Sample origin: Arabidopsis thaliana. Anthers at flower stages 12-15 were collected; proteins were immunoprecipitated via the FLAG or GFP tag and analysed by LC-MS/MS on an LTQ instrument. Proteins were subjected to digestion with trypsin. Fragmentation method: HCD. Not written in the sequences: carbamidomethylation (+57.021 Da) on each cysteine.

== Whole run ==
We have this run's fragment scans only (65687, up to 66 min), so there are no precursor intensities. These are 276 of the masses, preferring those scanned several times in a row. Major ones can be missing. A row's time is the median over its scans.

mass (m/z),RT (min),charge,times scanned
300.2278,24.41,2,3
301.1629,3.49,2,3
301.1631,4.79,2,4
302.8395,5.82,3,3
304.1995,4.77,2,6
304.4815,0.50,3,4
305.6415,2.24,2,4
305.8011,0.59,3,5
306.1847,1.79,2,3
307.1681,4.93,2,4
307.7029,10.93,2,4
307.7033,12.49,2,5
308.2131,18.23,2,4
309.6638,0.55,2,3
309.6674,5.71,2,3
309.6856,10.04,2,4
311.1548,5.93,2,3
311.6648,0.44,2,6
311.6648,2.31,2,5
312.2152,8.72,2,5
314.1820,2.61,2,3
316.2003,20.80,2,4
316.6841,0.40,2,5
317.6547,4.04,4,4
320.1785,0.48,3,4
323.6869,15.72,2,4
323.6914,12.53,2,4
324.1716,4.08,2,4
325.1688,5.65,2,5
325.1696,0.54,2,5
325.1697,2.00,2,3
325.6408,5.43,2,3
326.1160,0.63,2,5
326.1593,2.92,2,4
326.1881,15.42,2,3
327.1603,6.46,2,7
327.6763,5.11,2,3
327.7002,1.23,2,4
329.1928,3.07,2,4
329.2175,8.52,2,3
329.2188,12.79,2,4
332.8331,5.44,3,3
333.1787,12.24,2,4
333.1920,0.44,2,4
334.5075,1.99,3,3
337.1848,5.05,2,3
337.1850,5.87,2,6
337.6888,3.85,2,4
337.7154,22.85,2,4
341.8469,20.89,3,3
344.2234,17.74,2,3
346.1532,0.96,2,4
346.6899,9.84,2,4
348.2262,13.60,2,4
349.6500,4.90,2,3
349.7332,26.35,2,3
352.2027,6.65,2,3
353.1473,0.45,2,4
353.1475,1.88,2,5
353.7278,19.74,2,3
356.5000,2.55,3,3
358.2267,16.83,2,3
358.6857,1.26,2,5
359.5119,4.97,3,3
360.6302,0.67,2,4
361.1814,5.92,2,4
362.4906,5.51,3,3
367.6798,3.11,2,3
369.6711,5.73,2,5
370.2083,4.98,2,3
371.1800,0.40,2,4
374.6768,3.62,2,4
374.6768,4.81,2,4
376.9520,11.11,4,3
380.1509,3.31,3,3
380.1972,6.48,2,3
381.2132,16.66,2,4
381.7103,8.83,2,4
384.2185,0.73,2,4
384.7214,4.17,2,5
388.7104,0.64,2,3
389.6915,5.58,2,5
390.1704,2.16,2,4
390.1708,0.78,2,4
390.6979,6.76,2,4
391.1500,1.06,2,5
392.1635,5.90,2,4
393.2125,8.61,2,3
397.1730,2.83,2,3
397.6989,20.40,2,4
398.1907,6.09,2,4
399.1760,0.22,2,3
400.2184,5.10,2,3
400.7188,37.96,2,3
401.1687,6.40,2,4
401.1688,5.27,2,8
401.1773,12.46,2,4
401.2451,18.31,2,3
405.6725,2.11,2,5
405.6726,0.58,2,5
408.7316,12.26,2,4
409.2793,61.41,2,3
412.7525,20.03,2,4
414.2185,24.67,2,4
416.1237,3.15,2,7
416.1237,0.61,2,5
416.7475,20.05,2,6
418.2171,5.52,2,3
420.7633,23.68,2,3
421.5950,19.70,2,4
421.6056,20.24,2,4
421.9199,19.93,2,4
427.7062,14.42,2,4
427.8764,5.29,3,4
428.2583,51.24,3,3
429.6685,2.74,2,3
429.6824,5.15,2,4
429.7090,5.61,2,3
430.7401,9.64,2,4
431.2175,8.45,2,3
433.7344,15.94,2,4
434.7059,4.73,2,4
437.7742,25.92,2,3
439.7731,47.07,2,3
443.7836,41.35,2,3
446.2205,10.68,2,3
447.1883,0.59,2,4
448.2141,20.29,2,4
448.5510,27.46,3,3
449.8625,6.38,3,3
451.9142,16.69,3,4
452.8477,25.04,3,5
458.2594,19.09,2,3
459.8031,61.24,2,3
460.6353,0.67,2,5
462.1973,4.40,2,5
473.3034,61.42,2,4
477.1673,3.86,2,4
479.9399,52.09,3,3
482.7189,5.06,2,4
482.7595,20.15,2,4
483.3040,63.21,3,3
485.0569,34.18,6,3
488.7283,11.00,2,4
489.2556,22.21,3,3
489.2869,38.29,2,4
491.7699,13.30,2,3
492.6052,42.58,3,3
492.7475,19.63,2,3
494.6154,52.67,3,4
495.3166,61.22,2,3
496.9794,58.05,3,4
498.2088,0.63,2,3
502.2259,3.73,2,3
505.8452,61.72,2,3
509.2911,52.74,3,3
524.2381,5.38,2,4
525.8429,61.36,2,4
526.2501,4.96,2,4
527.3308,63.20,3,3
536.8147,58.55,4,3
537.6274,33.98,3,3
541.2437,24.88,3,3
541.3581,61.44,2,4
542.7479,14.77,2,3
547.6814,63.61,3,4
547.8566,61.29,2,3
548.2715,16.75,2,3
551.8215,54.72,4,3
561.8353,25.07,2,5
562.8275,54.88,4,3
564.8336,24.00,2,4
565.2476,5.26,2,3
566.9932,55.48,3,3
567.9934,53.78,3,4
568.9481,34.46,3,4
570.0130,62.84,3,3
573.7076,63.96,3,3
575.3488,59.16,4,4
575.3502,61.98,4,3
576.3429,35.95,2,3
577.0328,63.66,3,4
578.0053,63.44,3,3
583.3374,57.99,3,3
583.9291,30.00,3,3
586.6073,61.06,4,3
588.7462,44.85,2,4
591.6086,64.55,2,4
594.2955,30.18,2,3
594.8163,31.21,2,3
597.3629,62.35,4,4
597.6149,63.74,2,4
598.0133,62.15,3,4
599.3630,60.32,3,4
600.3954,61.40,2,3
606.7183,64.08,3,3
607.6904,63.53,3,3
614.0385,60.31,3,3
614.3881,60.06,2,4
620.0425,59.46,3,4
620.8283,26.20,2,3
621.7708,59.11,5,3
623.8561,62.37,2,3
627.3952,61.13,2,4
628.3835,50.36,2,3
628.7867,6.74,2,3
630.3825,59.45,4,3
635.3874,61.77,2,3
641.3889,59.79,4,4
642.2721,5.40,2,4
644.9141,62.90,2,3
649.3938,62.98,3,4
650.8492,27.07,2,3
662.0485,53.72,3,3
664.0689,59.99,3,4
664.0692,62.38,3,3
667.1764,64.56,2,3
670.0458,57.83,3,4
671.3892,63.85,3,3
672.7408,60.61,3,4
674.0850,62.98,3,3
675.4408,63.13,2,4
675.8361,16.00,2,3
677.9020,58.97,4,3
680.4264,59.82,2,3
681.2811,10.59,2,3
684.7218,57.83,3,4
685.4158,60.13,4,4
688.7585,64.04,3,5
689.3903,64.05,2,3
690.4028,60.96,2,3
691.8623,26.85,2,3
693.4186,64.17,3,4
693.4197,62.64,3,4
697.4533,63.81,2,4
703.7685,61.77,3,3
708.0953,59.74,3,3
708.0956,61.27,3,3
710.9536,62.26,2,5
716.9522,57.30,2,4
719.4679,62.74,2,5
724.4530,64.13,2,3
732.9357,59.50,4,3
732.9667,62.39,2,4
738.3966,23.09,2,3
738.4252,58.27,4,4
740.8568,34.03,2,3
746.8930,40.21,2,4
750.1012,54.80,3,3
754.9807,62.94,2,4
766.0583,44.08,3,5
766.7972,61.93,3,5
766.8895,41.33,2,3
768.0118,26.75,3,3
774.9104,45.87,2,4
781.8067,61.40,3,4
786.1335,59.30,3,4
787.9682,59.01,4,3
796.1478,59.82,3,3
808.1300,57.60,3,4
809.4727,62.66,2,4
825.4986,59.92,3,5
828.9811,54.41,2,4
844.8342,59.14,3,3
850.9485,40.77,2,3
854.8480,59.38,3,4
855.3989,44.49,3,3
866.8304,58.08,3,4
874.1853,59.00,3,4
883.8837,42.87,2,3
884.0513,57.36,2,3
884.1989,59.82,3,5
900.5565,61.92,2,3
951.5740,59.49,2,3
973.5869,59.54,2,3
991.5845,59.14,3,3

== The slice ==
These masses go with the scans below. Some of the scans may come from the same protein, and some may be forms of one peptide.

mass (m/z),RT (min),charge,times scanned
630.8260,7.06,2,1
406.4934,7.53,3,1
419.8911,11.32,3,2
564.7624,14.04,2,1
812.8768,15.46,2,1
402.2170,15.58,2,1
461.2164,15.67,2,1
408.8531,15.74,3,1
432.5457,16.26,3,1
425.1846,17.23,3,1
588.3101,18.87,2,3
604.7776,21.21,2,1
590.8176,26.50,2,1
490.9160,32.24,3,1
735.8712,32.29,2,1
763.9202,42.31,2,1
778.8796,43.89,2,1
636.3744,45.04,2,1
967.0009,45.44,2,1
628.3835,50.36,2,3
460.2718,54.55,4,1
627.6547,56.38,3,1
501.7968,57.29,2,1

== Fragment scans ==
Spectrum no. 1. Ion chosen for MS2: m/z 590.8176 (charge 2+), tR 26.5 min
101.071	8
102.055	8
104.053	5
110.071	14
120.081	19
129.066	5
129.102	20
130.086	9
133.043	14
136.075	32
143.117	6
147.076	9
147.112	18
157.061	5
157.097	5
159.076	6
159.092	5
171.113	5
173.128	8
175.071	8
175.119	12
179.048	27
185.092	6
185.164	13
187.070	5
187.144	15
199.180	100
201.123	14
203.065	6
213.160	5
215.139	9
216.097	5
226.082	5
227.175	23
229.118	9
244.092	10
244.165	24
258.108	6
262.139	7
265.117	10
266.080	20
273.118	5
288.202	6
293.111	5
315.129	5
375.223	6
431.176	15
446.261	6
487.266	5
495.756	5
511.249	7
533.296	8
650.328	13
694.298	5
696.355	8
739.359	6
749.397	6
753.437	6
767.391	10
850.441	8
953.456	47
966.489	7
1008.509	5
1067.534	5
Putative peptide: LIGEAYSAIDK as its M+1 isotope (prob. 90%)
Labelled peaks: 102.055 is immonium E, 129.102 is y1-H2O, 130.086 is y1-NH3, 136.075 is immonium Y, 147.112 is y1, 199.180 is a2, 227.175 is b2, 258.108 is internal-GEA, 262.139 is y2, 375.223 is y3, 446.261 is y4, 533.296 is y5, 696.355 is y6, 767.391 is y7, 953.456 is y9

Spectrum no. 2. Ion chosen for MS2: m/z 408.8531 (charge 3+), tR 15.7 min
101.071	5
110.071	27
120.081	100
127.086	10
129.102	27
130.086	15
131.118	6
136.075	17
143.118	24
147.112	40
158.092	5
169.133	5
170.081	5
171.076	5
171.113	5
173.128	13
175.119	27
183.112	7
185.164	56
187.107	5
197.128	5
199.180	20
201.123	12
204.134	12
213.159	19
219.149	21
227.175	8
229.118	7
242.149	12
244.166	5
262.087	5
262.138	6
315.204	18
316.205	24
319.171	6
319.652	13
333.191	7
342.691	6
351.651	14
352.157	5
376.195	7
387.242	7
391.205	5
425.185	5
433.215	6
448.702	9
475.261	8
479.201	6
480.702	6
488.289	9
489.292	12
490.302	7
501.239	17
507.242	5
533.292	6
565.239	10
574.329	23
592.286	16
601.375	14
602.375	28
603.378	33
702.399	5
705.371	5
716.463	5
Putative peptide: FVEFHGEGM(ox)R (prob. 90%)
From: Aconitate hydratase 1 (ACO1, Q42560)
Labelled peaks: 110.071 is immonium H, 120.081 is immonium F, 158.092 is y1-NH3, 175.119 is y1, 219.149 is a2, 319.652 is y6-CH4SO++, 351.651 is y6++, 425.185 is y7++, 480.702 is y8-H2O++, 501.239 is y5-CH4SO, 565.239 is y5

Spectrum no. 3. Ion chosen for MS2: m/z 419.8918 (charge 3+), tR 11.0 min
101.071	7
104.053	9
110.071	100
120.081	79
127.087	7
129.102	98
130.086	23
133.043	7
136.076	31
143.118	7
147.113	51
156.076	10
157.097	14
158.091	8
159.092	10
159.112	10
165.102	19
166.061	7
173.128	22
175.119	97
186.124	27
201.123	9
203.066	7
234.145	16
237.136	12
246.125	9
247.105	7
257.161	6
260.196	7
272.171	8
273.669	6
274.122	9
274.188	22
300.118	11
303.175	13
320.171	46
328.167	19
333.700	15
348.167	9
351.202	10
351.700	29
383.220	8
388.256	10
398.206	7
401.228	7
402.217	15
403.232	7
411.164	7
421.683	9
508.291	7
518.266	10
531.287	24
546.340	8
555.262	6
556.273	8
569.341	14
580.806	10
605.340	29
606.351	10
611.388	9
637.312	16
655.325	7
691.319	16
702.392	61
Putative peptide: PSDAGKPPYVAR (prob. 98%)
From: Chromatin remodeling protein EBS (EBS, F4JL28)
Labelled peaks: 136.076 is immonium Y, 157.097 is a2, 158.091 is y1-NH3, 175.119 is y1, 257.161 is internal-AGK, 300.118 is b3, 303.175 is y5++, 351.700 is y6++, 508.291 is y4, 556.273 is b6, 580.806 is y11++, 605.340 is y5, 702.392 is y6

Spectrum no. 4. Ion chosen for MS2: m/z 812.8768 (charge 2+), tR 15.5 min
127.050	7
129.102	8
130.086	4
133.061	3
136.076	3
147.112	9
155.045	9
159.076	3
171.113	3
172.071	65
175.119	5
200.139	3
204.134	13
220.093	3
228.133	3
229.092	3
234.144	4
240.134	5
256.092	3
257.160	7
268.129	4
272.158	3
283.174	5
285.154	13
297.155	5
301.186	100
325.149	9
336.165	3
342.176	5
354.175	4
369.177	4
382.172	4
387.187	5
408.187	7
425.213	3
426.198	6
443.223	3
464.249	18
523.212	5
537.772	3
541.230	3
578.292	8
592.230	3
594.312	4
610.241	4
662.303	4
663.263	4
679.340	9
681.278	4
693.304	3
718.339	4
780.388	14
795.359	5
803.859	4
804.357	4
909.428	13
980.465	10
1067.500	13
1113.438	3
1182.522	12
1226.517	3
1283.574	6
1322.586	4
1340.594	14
Putative peptide: GNLGTDSAETTNYPGK (prob. 99%)
From: Phosphoglycerate mutase-like protein (PGM, Q8GY96)
Labelled peaks: 129.102 is y1-H2O, 130.086 is y1-NH3, 136.076 is immonium Y, 147.112 is y1, 155.045 is b2-NH3, 159.076 is internal-GT, 171.113 is internal-LG, 172.071 is b2, 200.139 is internal-NL-CO, 204.134 is y2, 228.133 is internal-NL, 257.160 is a3, 268.129 is b3-NH3, 272.158 is internal-LGT, 283.174 is y3-H2O, 285.154 is b3, 301.186 is y3, 325.149 is b4-NH3, 342.176 is b4, 387.187 is internal-LGTD, 425.213 is b5-H2O, 426.198 is b5-NH3, 443.223 is b5, 464.249 is y4, 578.292 is y5, 679.340 is y6, 718.339 is y14-H2O++, 780.388 is y7, 804.357 is parent-NH3++, 909.428 is y8, 980.465 is y9, 1067.500 is y10, 1182.522 is y11, 1283.574 is y12, 1322.586 is y13-H2O, 1340.594 is y13

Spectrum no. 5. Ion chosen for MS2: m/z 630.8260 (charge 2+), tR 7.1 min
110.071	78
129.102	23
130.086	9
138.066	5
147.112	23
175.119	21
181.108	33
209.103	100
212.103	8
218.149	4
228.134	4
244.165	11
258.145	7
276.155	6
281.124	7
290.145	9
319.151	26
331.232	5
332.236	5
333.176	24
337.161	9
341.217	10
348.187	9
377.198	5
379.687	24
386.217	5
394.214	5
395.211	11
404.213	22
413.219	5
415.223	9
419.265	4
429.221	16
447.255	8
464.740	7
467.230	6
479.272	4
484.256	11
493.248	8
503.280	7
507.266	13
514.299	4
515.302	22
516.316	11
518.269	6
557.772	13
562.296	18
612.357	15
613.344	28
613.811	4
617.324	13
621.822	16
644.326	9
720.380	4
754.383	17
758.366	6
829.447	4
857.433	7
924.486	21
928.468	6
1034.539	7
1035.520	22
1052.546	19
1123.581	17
Putative peptide: HAQGIHNVAGEK (prob. 99%)
From: Phosphoglycerate mutase-like protein (PGM, Q8GY96)
Labelled peaks: 110.071 is immonium H, 129.102 is y1-H2O, 130.086 is y1-NH3, 147.112 is y1, 181.108 is a2, 209.103 is b2, 228.134 is internal-VAG, 258.145 is y2-H2O, 276.155 is y2, 319.151 is b3-H2O, 333.176 is y3, 337.161 is b3, 379.687 is b7++, 404.213 is y4, 429.221 is b8++, 464.740 is b9++, 479.272 is a5, 493.248 is b10++, 503.280 is y5, 507.266 is b5, 557.772 is b11++, 562.296 is y11++, 617.324 is y6, 621.822 is parent-H2O++, 644.326 is b6, 754.383 is y7, 758.366 is b7, 857.433 is b8, 924.486 is y9, 928.468 is b9, 1034.539 is y10-H2O, 1035.520 is y10-NH3, 1052.546 is y10, 1123.581 is y11

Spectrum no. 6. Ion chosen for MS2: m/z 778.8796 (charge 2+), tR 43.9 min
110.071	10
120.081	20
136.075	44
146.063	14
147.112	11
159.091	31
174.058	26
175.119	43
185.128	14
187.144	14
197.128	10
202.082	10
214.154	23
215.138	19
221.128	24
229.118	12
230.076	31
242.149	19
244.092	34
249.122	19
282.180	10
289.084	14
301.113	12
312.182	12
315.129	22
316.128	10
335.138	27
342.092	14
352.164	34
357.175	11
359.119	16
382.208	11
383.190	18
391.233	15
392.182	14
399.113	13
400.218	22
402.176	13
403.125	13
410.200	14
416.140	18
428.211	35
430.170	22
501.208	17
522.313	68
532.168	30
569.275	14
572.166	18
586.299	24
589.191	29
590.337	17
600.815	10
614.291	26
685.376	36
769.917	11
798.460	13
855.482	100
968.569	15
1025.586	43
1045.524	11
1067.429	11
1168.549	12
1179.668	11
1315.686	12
Putative peptide: (ac)-MDNEGIGLYPLHR (prob. 99%)
From: Phosphoglycerate mutase-like protein (PGM, Q8GY96)
Labelled peaks: 110.071 is immonium H, 136.075 is immonium Y, 146.063 is a1, 174.058 is b1, 175.119 is y1, 289.084 is b2, 301.113 is internal-NEG, 357.175 is internal-EGIG, 359.119 is internal-DNE, 403.125 is b3, 416.140 is internal-DNEG, 522.313 is y4, 532.168 is b4, 572.166 is b5-NH3, 589.191 is b5, 685.376 is y5, 798.460 is y6, 855.482 is y7, 968.569 is y8, 1025.586 is y9

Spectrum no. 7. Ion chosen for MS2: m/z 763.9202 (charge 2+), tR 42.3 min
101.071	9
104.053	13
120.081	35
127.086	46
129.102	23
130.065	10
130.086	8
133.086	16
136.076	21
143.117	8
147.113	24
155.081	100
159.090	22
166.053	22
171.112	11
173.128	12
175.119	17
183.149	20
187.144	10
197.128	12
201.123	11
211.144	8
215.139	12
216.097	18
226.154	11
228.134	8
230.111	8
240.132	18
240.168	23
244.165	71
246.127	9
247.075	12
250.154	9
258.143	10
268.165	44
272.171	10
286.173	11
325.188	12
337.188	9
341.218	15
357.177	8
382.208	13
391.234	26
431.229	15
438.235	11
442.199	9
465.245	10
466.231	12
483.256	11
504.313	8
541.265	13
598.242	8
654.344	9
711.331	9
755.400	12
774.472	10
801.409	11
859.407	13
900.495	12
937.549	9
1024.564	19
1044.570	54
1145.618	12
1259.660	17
Putative peptide: GPINTPSNELLFPK (prob. 90%)
From: Heat shock 70 kDa protein 16 (HSP70-16, Q9SAB1)
Labelled peaks: 120.081 is immonium F, 127.086 is a2, 129.102 is y1-H2O, 130.086 is y1-NH3, 147.113 is y1, 155.081 is b2, 183.149 is internal-PI-CO, 211.144 is internal-PI, 216.097 is internal-NT, 226.154 is y2-H2O, 228.134 is internal-IN, 240.168 is a3, 244.165 is y2, 250.154 is b3-H2O, 268.165 is b3, 325.188 is internal-PIN, 357.177 is internal-NEL, 382.208 is b4, 391.234 is y3, 465.245 is b5-H2O, 466.231 is b5-NH3, 483.256 is b5, 504.313 is y4, 541.265 is internal-PSNEL, 654.344 is internal-PSNELL, 755.400 is parent-NH3++, 1044.570 is y9, 1145.618 is y10, 1259.660 is y11

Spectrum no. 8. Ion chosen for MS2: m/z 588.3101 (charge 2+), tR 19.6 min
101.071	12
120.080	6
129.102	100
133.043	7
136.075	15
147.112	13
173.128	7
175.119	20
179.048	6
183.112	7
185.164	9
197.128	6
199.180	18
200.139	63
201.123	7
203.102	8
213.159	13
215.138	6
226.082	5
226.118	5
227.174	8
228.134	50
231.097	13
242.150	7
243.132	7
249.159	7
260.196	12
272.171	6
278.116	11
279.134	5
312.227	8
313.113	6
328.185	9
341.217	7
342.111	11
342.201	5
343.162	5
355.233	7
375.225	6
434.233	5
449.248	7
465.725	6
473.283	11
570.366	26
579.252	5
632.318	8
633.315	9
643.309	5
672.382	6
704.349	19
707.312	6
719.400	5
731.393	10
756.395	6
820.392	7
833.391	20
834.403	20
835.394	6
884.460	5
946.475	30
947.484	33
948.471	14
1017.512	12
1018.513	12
Putative peptide: ENSLVEQDLK as its M+1 isotope (prob. 75%)
From: Heat shock 70 kDa protein 16 (HSP70-16, Q9SAB1), if the peptide is right
Labelled peaks: 101.071 is immonium Q, 129.102 is y1-H2O, 147.112 is y1, 226.082 is b2-H2O, 260.196 is y2, 313.113 is b3-H2O, 375.225 is y3, 632.318 is y5, 731.393 is y6

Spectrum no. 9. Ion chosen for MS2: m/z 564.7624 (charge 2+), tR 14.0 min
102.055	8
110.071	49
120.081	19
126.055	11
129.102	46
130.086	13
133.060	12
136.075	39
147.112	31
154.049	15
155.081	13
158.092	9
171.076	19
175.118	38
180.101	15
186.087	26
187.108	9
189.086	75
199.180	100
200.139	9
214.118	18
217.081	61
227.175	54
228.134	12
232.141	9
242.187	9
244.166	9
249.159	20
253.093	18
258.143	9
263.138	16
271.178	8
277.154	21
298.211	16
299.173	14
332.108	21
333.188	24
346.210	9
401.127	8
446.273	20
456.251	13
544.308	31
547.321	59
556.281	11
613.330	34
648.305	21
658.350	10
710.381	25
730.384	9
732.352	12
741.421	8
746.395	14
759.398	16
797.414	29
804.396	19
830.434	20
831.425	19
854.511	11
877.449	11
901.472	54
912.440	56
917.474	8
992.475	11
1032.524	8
Putative peptide: SEDSYTITGR (prob. 99%)
From: ER membrane protein complex subunit 7 homolog (At4g32130, Q8VY97)
Labelled peaks: 102.055 is immonium E, 136.075 is immonium Y, 158.092 is y1-NH3, 175.118 is y1, 189.086 is a2, 217.081 is b2, 232.141 is y2, 332.108 is b3, 333.188 is y3, 401.127 is b4-H2O, 446.273 is y4, 547.321 is y5, 710.381 is y6, 797.414 is y7, 912.440 is y8

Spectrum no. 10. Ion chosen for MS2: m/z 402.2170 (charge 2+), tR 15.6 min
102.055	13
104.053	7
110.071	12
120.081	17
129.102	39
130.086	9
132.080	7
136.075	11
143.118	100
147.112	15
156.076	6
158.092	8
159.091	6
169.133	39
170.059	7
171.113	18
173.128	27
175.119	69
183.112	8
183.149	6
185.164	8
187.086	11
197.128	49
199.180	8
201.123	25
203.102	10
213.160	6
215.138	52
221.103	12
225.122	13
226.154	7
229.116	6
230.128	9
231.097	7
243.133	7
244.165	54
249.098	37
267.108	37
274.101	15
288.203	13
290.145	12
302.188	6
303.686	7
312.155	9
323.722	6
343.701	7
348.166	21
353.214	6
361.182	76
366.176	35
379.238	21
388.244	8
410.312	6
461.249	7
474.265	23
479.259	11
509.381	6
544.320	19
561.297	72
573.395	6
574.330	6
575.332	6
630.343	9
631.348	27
Putative peptide: ELSLADR (prob. 95%)
From: Aconitate hydratase 1 (ACO1, Q42560) (or a close relative)
Labelled peaks: 102.055 is a1, 158.092 is y1-NH3, 175.119 is y1, 215.138 is a2, 225.122 is b2-H2O, 243.133 is b2, 290.145 is y2, 312.155 is b3-H2O, 361.182 is y3, 474.265 is y4, 561.297 is y5

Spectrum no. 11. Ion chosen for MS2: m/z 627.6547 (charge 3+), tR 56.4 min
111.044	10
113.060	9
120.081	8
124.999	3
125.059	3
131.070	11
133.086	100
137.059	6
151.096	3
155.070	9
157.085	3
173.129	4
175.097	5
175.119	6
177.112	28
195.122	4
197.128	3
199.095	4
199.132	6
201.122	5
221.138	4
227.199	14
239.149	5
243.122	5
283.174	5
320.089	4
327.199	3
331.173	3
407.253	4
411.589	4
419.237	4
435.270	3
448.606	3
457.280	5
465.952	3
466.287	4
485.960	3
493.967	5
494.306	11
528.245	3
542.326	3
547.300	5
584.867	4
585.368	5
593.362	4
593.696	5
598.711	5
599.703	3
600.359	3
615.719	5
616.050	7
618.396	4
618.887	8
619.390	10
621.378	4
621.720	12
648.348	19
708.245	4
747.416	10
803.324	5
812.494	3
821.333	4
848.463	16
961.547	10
Putative peptide: DGM(ox)TATDLVLTVTQMLR (prob. 99%)
From: Aconitate hydratase 1 (ACO1, Q42560)
Labelled peaks: 175.119 is y1, 320.089 is b3, 419.237 is y3, 547.300 is y4, 648.348 is y5, 708.245 is b7, 747.416 is y6, 803.324 is b8-H2O, 821.333 is b8, 848.463 is y7, 961.547 is y8

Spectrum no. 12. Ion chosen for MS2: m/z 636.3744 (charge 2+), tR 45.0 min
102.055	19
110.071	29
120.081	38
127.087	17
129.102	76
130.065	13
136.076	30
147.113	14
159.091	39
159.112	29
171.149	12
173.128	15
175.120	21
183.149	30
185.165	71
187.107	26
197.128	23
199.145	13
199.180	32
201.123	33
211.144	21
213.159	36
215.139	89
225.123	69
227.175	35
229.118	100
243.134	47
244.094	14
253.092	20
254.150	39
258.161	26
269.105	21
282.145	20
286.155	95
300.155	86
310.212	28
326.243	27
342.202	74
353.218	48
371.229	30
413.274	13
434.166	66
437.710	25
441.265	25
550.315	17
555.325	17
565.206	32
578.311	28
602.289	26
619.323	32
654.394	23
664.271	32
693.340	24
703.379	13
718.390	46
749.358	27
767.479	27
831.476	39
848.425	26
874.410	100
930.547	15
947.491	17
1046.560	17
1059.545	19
Putative peptide: VELVIVSPM(ox)LR (prob. 99%)
From: Phosphoglycerate mutase-like protein (PGM, Q8GY96)
Labelled peaks: 102.055 is immonium E, 175.120 is y1, 201.123 is a2, 229.118 is b2, 342.202 is b3, 555.325 is y5-CH4SO, 619.323 is y5, 654.394 is y6-CH4SO, 718.390 is y6, 767.479 is y7-CH4SO, 831.476 is y7, 930.547 is y8

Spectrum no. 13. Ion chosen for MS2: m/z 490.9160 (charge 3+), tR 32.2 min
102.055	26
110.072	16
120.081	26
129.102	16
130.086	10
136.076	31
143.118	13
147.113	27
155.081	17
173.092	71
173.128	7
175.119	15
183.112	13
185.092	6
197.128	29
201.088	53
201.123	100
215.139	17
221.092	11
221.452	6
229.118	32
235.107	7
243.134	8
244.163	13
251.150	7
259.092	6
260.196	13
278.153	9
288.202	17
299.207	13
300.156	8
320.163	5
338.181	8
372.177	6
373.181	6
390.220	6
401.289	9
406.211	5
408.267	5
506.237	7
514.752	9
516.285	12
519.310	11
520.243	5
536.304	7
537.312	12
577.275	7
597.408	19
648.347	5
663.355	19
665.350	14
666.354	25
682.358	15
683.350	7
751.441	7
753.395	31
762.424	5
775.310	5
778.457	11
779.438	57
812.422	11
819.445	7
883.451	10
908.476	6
Putative peptide: ELSIHLSNCELR (prob. 90%)
From: Phosphoglycerate mutase-like protein (PGM, Q8GY96)
Labelled peaks: 102.055 is a1, 110.072 is immonium H, 175.119 is y1, 215.139 is a2, 243.134 is b2, 288.202 is y2, 506.237 is y8-NH3++, 514.752 is y8++, 577.275 is y4
Likely interfering peptide: YGVFGLGNR/2 at m/z 491.76, with 221.092 is b2, 320.163 is b3, 516.285 is y5, 663.355 is y6, 762.424 is y7, 819.445 is y8

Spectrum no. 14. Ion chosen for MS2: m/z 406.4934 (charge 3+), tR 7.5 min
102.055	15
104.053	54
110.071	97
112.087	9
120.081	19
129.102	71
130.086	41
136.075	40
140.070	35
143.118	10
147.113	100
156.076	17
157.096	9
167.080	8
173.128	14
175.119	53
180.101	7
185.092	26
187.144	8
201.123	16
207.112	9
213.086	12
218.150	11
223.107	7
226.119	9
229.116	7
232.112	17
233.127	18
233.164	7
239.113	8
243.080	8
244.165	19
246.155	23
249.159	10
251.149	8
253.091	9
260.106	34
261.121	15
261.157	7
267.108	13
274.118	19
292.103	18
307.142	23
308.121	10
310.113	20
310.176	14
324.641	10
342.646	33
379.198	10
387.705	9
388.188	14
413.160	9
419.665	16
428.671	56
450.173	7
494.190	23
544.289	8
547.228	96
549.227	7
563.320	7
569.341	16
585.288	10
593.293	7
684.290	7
Putative peptide: ETMGDHPCDR (prob. 99%)
From: Phosphoglycerate mutase-like protein (PGM, Q8GY96)
Labelled peaks: 102.055 is a1, 104.053 is immonium M, 110.071 is immonium H, 112.087 is immonium R-NH3, 175.119 is y1, 213.086 is b2-H2O, 274.118 is y4++, 310.113 is internal-GDH, 342.646 is y5++, 419.665 is y7-H2O++, 428.671 is y7++, 450.173 is y3, 494.190 is y8++, 547.228 is y4, 684.290 is y5

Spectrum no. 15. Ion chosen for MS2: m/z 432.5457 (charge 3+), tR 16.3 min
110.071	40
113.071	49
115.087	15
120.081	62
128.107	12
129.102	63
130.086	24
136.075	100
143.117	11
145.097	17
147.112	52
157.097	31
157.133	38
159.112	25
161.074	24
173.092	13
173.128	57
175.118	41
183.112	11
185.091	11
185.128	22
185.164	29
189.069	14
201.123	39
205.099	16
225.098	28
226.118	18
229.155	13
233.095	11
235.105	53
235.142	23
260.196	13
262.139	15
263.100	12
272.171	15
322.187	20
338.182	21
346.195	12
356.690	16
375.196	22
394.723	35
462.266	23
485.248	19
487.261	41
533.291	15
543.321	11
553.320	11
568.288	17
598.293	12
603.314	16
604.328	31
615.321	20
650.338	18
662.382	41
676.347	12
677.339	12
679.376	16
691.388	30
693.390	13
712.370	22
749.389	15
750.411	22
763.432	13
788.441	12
Putative peptide: GMTMSPPGPHGVK (prob. 90%)
From: Aconitate hydratase 1 (ACO1, Q42560)
Labelled peaks: 110.071 is immonium H, 129.102 is y1-H2O, 130.086 is y1-NH3, 147.112 is y1, 161.074 is a2, 189.069 is b2, 229.155 is y2-NH3, 346.195 is y7++, 394.723 is y8++, 691.388 is y7, 788.441 is y8

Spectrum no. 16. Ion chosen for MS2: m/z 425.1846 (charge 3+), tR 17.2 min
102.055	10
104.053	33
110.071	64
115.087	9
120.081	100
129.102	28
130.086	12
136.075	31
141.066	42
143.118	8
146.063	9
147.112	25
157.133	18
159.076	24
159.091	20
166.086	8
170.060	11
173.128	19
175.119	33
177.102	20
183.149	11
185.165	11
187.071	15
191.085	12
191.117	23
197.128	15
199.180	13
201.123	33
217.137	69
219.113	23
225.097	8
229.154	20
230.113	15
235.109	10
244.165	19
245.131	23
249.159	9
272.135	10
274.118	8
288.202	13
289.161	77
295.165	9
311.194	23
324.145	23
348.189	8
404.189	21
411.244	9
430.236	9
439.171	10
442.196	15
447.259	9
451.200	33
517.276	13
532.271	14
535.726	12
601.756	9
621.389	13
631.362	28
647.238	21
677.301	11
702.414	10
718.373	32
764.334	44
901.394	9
Putative peptide: ADWHSCLDNR (prob. 99%)
From: Aconitate hydratase 1 (ACO1, Q42560)
Labelled peaks: 110.071 is immonium H, 159.076 is a2, 159.091 is immonium W, 175.119 is y1, 187.071 is b2, 272.135 is y2-NH3, 289.161 is y2, 404.189 is y3, 439.171 is internal-DWH, 442.196 is y7-H2O++, 451.200 is y7++, 517.276 is y4, 535.726 is y8-NH3++, 601.756 is y9++, 677.301 is y5, 764.334 is y6, 901.394 is y7

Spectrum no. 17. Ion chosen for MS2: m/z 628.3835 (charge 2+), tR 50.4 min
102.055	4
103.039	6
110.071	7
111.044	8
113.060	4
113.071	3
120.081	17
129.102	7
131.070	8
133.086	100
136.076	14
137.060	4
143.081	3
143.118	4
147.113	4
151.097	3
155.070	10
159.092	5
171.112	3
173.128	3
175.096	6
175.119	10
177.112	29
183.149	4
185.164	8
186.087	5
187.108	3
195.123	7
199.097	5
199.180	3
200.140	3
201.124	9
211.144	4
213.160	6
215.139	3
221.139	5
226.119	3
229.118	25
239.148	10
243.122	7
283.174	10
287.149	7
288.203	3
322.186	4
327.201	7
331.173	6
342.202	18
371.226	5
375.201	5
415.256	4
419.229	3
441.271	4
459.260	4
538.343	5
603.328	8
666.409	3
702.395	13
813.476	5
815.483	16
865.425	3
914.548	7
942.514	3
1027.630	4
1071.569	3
Compared with scan 12, this peptide measures about 15.98 Da lighter. Recurring here: scan 12's b2, b3 and y1. Shifted by that mass: that scan's y5 to 603.328, y6 to 702.395, y7 to 815.483, y8 to 914.548.
Putative peptide: VELVIVSPMLR (prob. 90%)
From: Phosphoglycerate mutase-like protein (PGM, Q8GY96)
Labelled peaks: 102.055 is immonium E, 175.119 is y1, 201.124 is a2, 229.118 is b2, 288.203 is y2, 342.202 is b3, 441.271 is b4, 603.328 is y5, 702.395 is y6, 815.483 is y7, 914.548 is y8, 1027.630 is y9

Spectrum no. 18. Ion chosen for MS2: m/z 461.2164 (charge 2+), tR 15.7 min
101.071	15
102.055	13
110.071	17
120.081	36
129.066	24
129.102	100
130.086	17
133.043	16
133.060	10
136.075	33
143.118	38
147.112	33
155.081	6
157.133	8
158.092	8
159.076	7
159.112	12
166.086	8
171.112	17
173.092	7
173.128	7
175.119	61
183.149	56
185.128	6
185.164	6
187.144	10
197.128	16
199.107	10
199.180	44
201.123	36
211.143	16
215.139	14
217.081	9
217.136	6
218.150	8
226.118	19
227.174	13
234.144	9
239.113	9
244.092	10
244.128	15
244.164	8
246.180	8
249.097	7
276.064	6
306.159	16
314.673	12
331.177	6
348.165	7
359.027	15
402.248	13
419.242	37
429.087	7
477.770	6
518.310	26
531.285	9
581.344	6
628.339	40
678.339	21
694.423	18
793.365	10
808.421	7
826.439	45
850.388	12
Putative peptide: AGDCVLMR (prob. 99%)
From: Chromatin remodeling protein EBS (EBS, F4JL28)
Labelled peaks: 101.071 is a2, 129.066 is b2, 133.043 is immonium C(cam), 158.092 is y1-NH3, 175.119 is y1, 244.092 is b3, 306.159 is y2, 419.242 is y3, 518.310 is y4, 678.339 is y5, 793.365 is y6, 850.388 is y7

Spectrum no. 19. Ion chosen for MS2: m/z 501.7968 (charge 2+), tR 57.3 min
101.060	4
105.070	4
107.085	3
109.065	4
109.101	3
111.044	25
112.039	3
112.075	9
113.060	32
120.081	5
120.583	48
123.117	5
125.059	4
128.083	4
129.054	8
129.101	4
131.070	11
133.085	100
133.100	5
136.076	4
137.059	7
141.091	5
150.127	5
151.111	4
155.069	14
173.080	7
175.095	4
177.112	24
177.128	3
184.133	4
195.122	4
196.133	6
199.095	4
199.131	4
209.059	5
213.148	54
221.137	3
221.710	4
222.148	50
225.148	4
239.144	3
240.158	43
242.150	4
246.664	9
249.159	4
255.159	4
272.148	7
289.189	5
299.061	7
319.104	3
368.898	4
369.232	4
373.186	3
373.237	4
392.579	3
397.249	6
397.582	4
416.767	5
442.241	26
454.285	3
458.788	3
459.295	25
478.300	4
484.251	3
Putative peptide: unknown

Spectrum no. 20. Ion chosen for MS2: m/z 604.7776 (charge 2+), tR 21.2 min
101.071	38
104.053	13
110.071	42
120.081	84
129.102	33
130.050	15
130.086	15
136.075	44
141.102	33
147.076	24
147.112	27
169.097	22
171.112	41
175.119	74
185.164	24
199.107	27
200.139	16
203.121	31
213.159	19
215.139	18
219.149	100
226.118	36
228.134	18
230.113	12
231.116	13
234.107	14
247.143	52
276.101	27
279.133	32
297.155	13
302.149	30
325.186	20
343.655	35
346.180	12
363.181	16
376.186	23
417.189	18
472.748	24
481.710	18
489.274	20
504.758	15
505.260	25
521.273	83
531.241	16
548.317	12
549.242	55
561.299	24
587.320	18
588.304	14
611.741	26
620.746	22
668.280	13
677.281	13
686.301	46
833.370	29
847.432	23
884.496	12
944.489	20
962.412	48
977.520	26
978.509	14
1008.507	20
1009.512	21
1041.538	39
Against scan 2, the neutral mass is about 16.00 Da lighter. The peaks in common include scan 2's y1. Moved by the same mass, divided by the ion's charge: that scan's y5 to 549.242, y6++ to 343.655, y7++ to 417.189.
Putative peptide: FVEFHGEGMR (prob. 99%)
From: Aconitate hydratase 1 (ACO1, Q42560)
Labelled peaks: 104.053 is immonium M, 110.071 is immonium H, 120.081 is immonium F, 175.119 is y1, 219.149 is a2, 247.143 is b2, 343.655 is y6++, 363.181 is y3, 376.186 is b3, 417.189 is y7++, 481.710 is y8++, 531.241 is y9++, 549.242 is y5, 686.301 is y6, 833.370 is y7, 962.412 is y8

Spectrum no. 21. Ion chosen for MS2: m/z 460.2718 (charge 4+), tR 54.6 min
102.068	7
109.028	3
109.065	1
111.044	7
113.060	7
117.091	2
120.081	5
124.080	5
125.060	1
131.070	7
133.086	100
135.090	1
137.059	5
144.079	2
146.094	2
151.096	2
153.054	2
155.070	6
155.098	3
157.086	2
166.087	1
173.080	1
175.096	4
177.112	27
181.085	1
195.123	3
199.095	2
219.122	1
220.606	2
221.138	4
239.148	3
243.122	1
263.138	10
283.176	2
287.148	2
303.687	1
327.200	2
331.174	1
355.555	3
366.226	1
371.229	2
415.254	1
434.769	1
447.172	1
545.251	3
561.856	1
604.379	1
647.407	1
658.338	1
Putative peptide: unidentified

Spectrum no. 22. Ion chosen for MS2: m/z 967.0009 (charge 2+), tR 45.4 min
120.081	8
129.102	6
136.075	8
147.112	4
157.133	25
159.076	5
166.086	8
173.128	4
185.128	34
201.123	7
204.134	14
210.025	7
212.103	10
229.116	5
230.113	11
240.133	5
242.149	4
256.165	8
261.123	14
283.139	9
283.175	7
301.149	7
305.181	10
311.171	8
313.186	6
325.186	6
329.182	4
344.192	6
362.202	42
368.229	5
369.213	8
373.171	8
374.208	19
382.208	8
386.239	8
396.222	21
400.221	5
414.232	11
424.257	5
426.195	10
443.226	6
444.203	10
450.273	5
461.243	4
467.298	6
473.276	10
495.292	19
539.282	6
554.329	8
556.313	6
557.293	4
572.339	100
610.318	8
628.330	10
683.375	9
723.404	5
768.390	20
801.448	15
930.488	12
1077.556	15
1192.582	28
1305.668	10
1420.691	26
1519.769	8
Putative peptide: ALAGTVDIDFETQPIGTGK (prob. 99%)
From: Aconitate hydratase 1 (ACO1, Q42560)
Labelled peaks: 120.081 is immonium F, 129.102 is y1-H2O, 147.112 is y1, 157.133 is a2, 159.076 is internal-GT, 173.128 is internal-TV-CO, 185.128 is b2, 201.123 is internal-TV, 204.134 is y2, 212.103 is internal-TQ-H2O, 229.116 is internal-DI, 230.113 is internal-TQ, 242.149 is internal-LAG, 256.165 is b3, 305.181 is y3, 313.186 is b4, 329.182 is internal-AGTV, 344.192 is y4-H2O, 362.202 is y4, 369.213 is internal-PIGT, 373.171 is internal-GTVD, 386.239 is a5, 396.222 is b5-H2O, 414.232 is b5, 495.292 is b6-H2O, 539.282 is y10++, 554.329 is y6-H2O, 572.339 is y6, 610.318 is b7-H2O, 628.330 is b7, 683.375 is y7-NH3, 723.404 is b8-H2O, 801.448 is y8, 930.488 is y9, 1077.556 is y10, 1192.582 is y11, 1305.668 is y12, 1420.691 is y13, 1519.769 is y14

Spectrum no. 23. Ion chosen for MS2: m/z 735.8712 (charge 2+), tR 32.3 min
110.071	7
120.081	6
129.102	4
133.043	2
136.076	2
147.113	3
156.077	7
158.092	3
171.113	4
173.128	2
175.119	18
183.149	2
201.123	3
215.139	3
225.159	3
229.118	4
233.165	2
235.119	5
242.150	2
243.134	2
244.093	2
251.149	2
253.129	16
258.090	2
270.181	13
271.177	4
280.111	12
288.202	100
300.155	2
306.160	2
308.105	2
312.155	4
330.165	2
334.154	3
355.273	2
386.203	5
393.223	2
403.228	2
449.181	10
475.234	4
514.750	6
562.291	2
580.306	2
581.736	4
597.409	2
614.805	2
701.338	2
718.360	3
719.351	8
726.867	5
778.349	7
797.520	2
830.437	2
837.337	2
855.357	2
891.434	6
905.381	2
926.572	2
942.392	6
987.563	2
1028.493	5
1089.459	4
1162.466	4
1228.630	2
Same neutral mass as scan 13, in a different charge state and at about the same time. The peaks in common include that scan's b2, y1, y2 and y8++.
Putative peptide: ELSIHLSNCELR (prob. 99%)
From: Phosphoglycerate mutase-like protein (PGM, Q8GY96)
Labelled peaks: 110.071 is immonium H, 133.043 is immonium C(cam), 158.092 is y1-NH3, 173.128 is internal-LS-CO, 175.119 is y1, 201.123 is internal-LS, 215.139 is a2, 243.134 is b2, 251.149 is internal-IH, 271.177 is y2-NH3, 288.202 is y2, 312.155 is b3-H2O, 330.165 is b3, 514.750 is y8++, 580.306 is b5, 614.805 is y10++, 726.867 is parent-H2O++, 778.349 is y6, 891.434 is y7, 1028.493 is y8

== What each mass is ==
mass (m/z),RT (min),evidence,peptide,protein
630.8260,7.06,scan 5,HAQGIHNVAGEK,PGM
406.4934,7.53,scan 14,ETMGDHPCDR,PGM
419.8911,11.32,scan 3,PSDAGKPPYVAR,EBS
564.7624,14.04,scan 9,SEDSYTITGR,At4g32130
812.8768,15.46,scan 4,GNLGTDSAETTNYPGK,PGM
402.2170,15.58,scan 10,ELSLADR,ACO1 (or a close relative)
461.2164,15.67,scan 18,AGDCVLMR,EBS
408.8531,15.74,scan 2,FVEFHGEGM(ox)R,ACO1
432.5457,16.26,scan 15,GMTMSPPGPHGVK,ACO1
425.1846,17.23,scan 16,ADWHSCLDNR,ACO1
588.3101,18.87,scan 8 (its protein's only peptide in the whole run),ENSLVEQDLK as its M+1 isotope (uncertain),"HSP70-16, if the peptide is right (rests on one peptide)"
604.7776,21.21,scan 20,FVEFHGEGMR,ACO1
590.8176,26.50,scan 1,LIGEAYSAIDK as its M+1 isotope,-
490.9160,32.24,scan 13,ELSIHLSNCELR,PGM
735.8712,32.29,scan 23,ELSIHLSNCELR,PGM
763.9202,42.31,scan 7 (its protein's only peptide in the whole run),GPINTPSNELLFPK,HSP70-16 (rests on one peptide)
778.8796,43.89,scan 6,(ac)-MDNEGIGLYPLHR,PGM
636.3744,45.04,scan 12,VELVIVSPM(ox)LR,PGM
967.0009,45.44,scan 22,ALAGTVDIDFETQPIGTGK,ACO1
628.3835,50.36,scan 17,VELVIVSPMLR,PGM
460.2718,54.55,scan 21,no label,-
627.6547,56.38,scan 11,DGM(ox)TATDLVLTVTQMLR,ACO1
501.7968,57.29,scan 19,no label,-

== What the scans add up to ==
- Scans 2, 10, 11, 15, 16, 20 and 22: 6 peptides of Aconitate hydratase 1 (ACO1, Q42560). These scans cover residues 257-273, 281-297, 391-400, 565-583 and 655-667 of its 898 residues. 1 of the peptides could also come from a close relative.
- Scans 3 and 18: 2 peptides of Chromatin remodeling protein EBS (EBS, F4JL28). These scans cover residues 33-52 of its 234 residues.
- Scans 4, 5, 6, 12, 13, 14, 17 and 23: 6 peptides of Phosphoglycerate mutase-like protein (PGM, Q8GY96). These scans cover residues 1-13, 22-33, 72-82, 134-143, 227-238 and 246-261 of its 271 residues.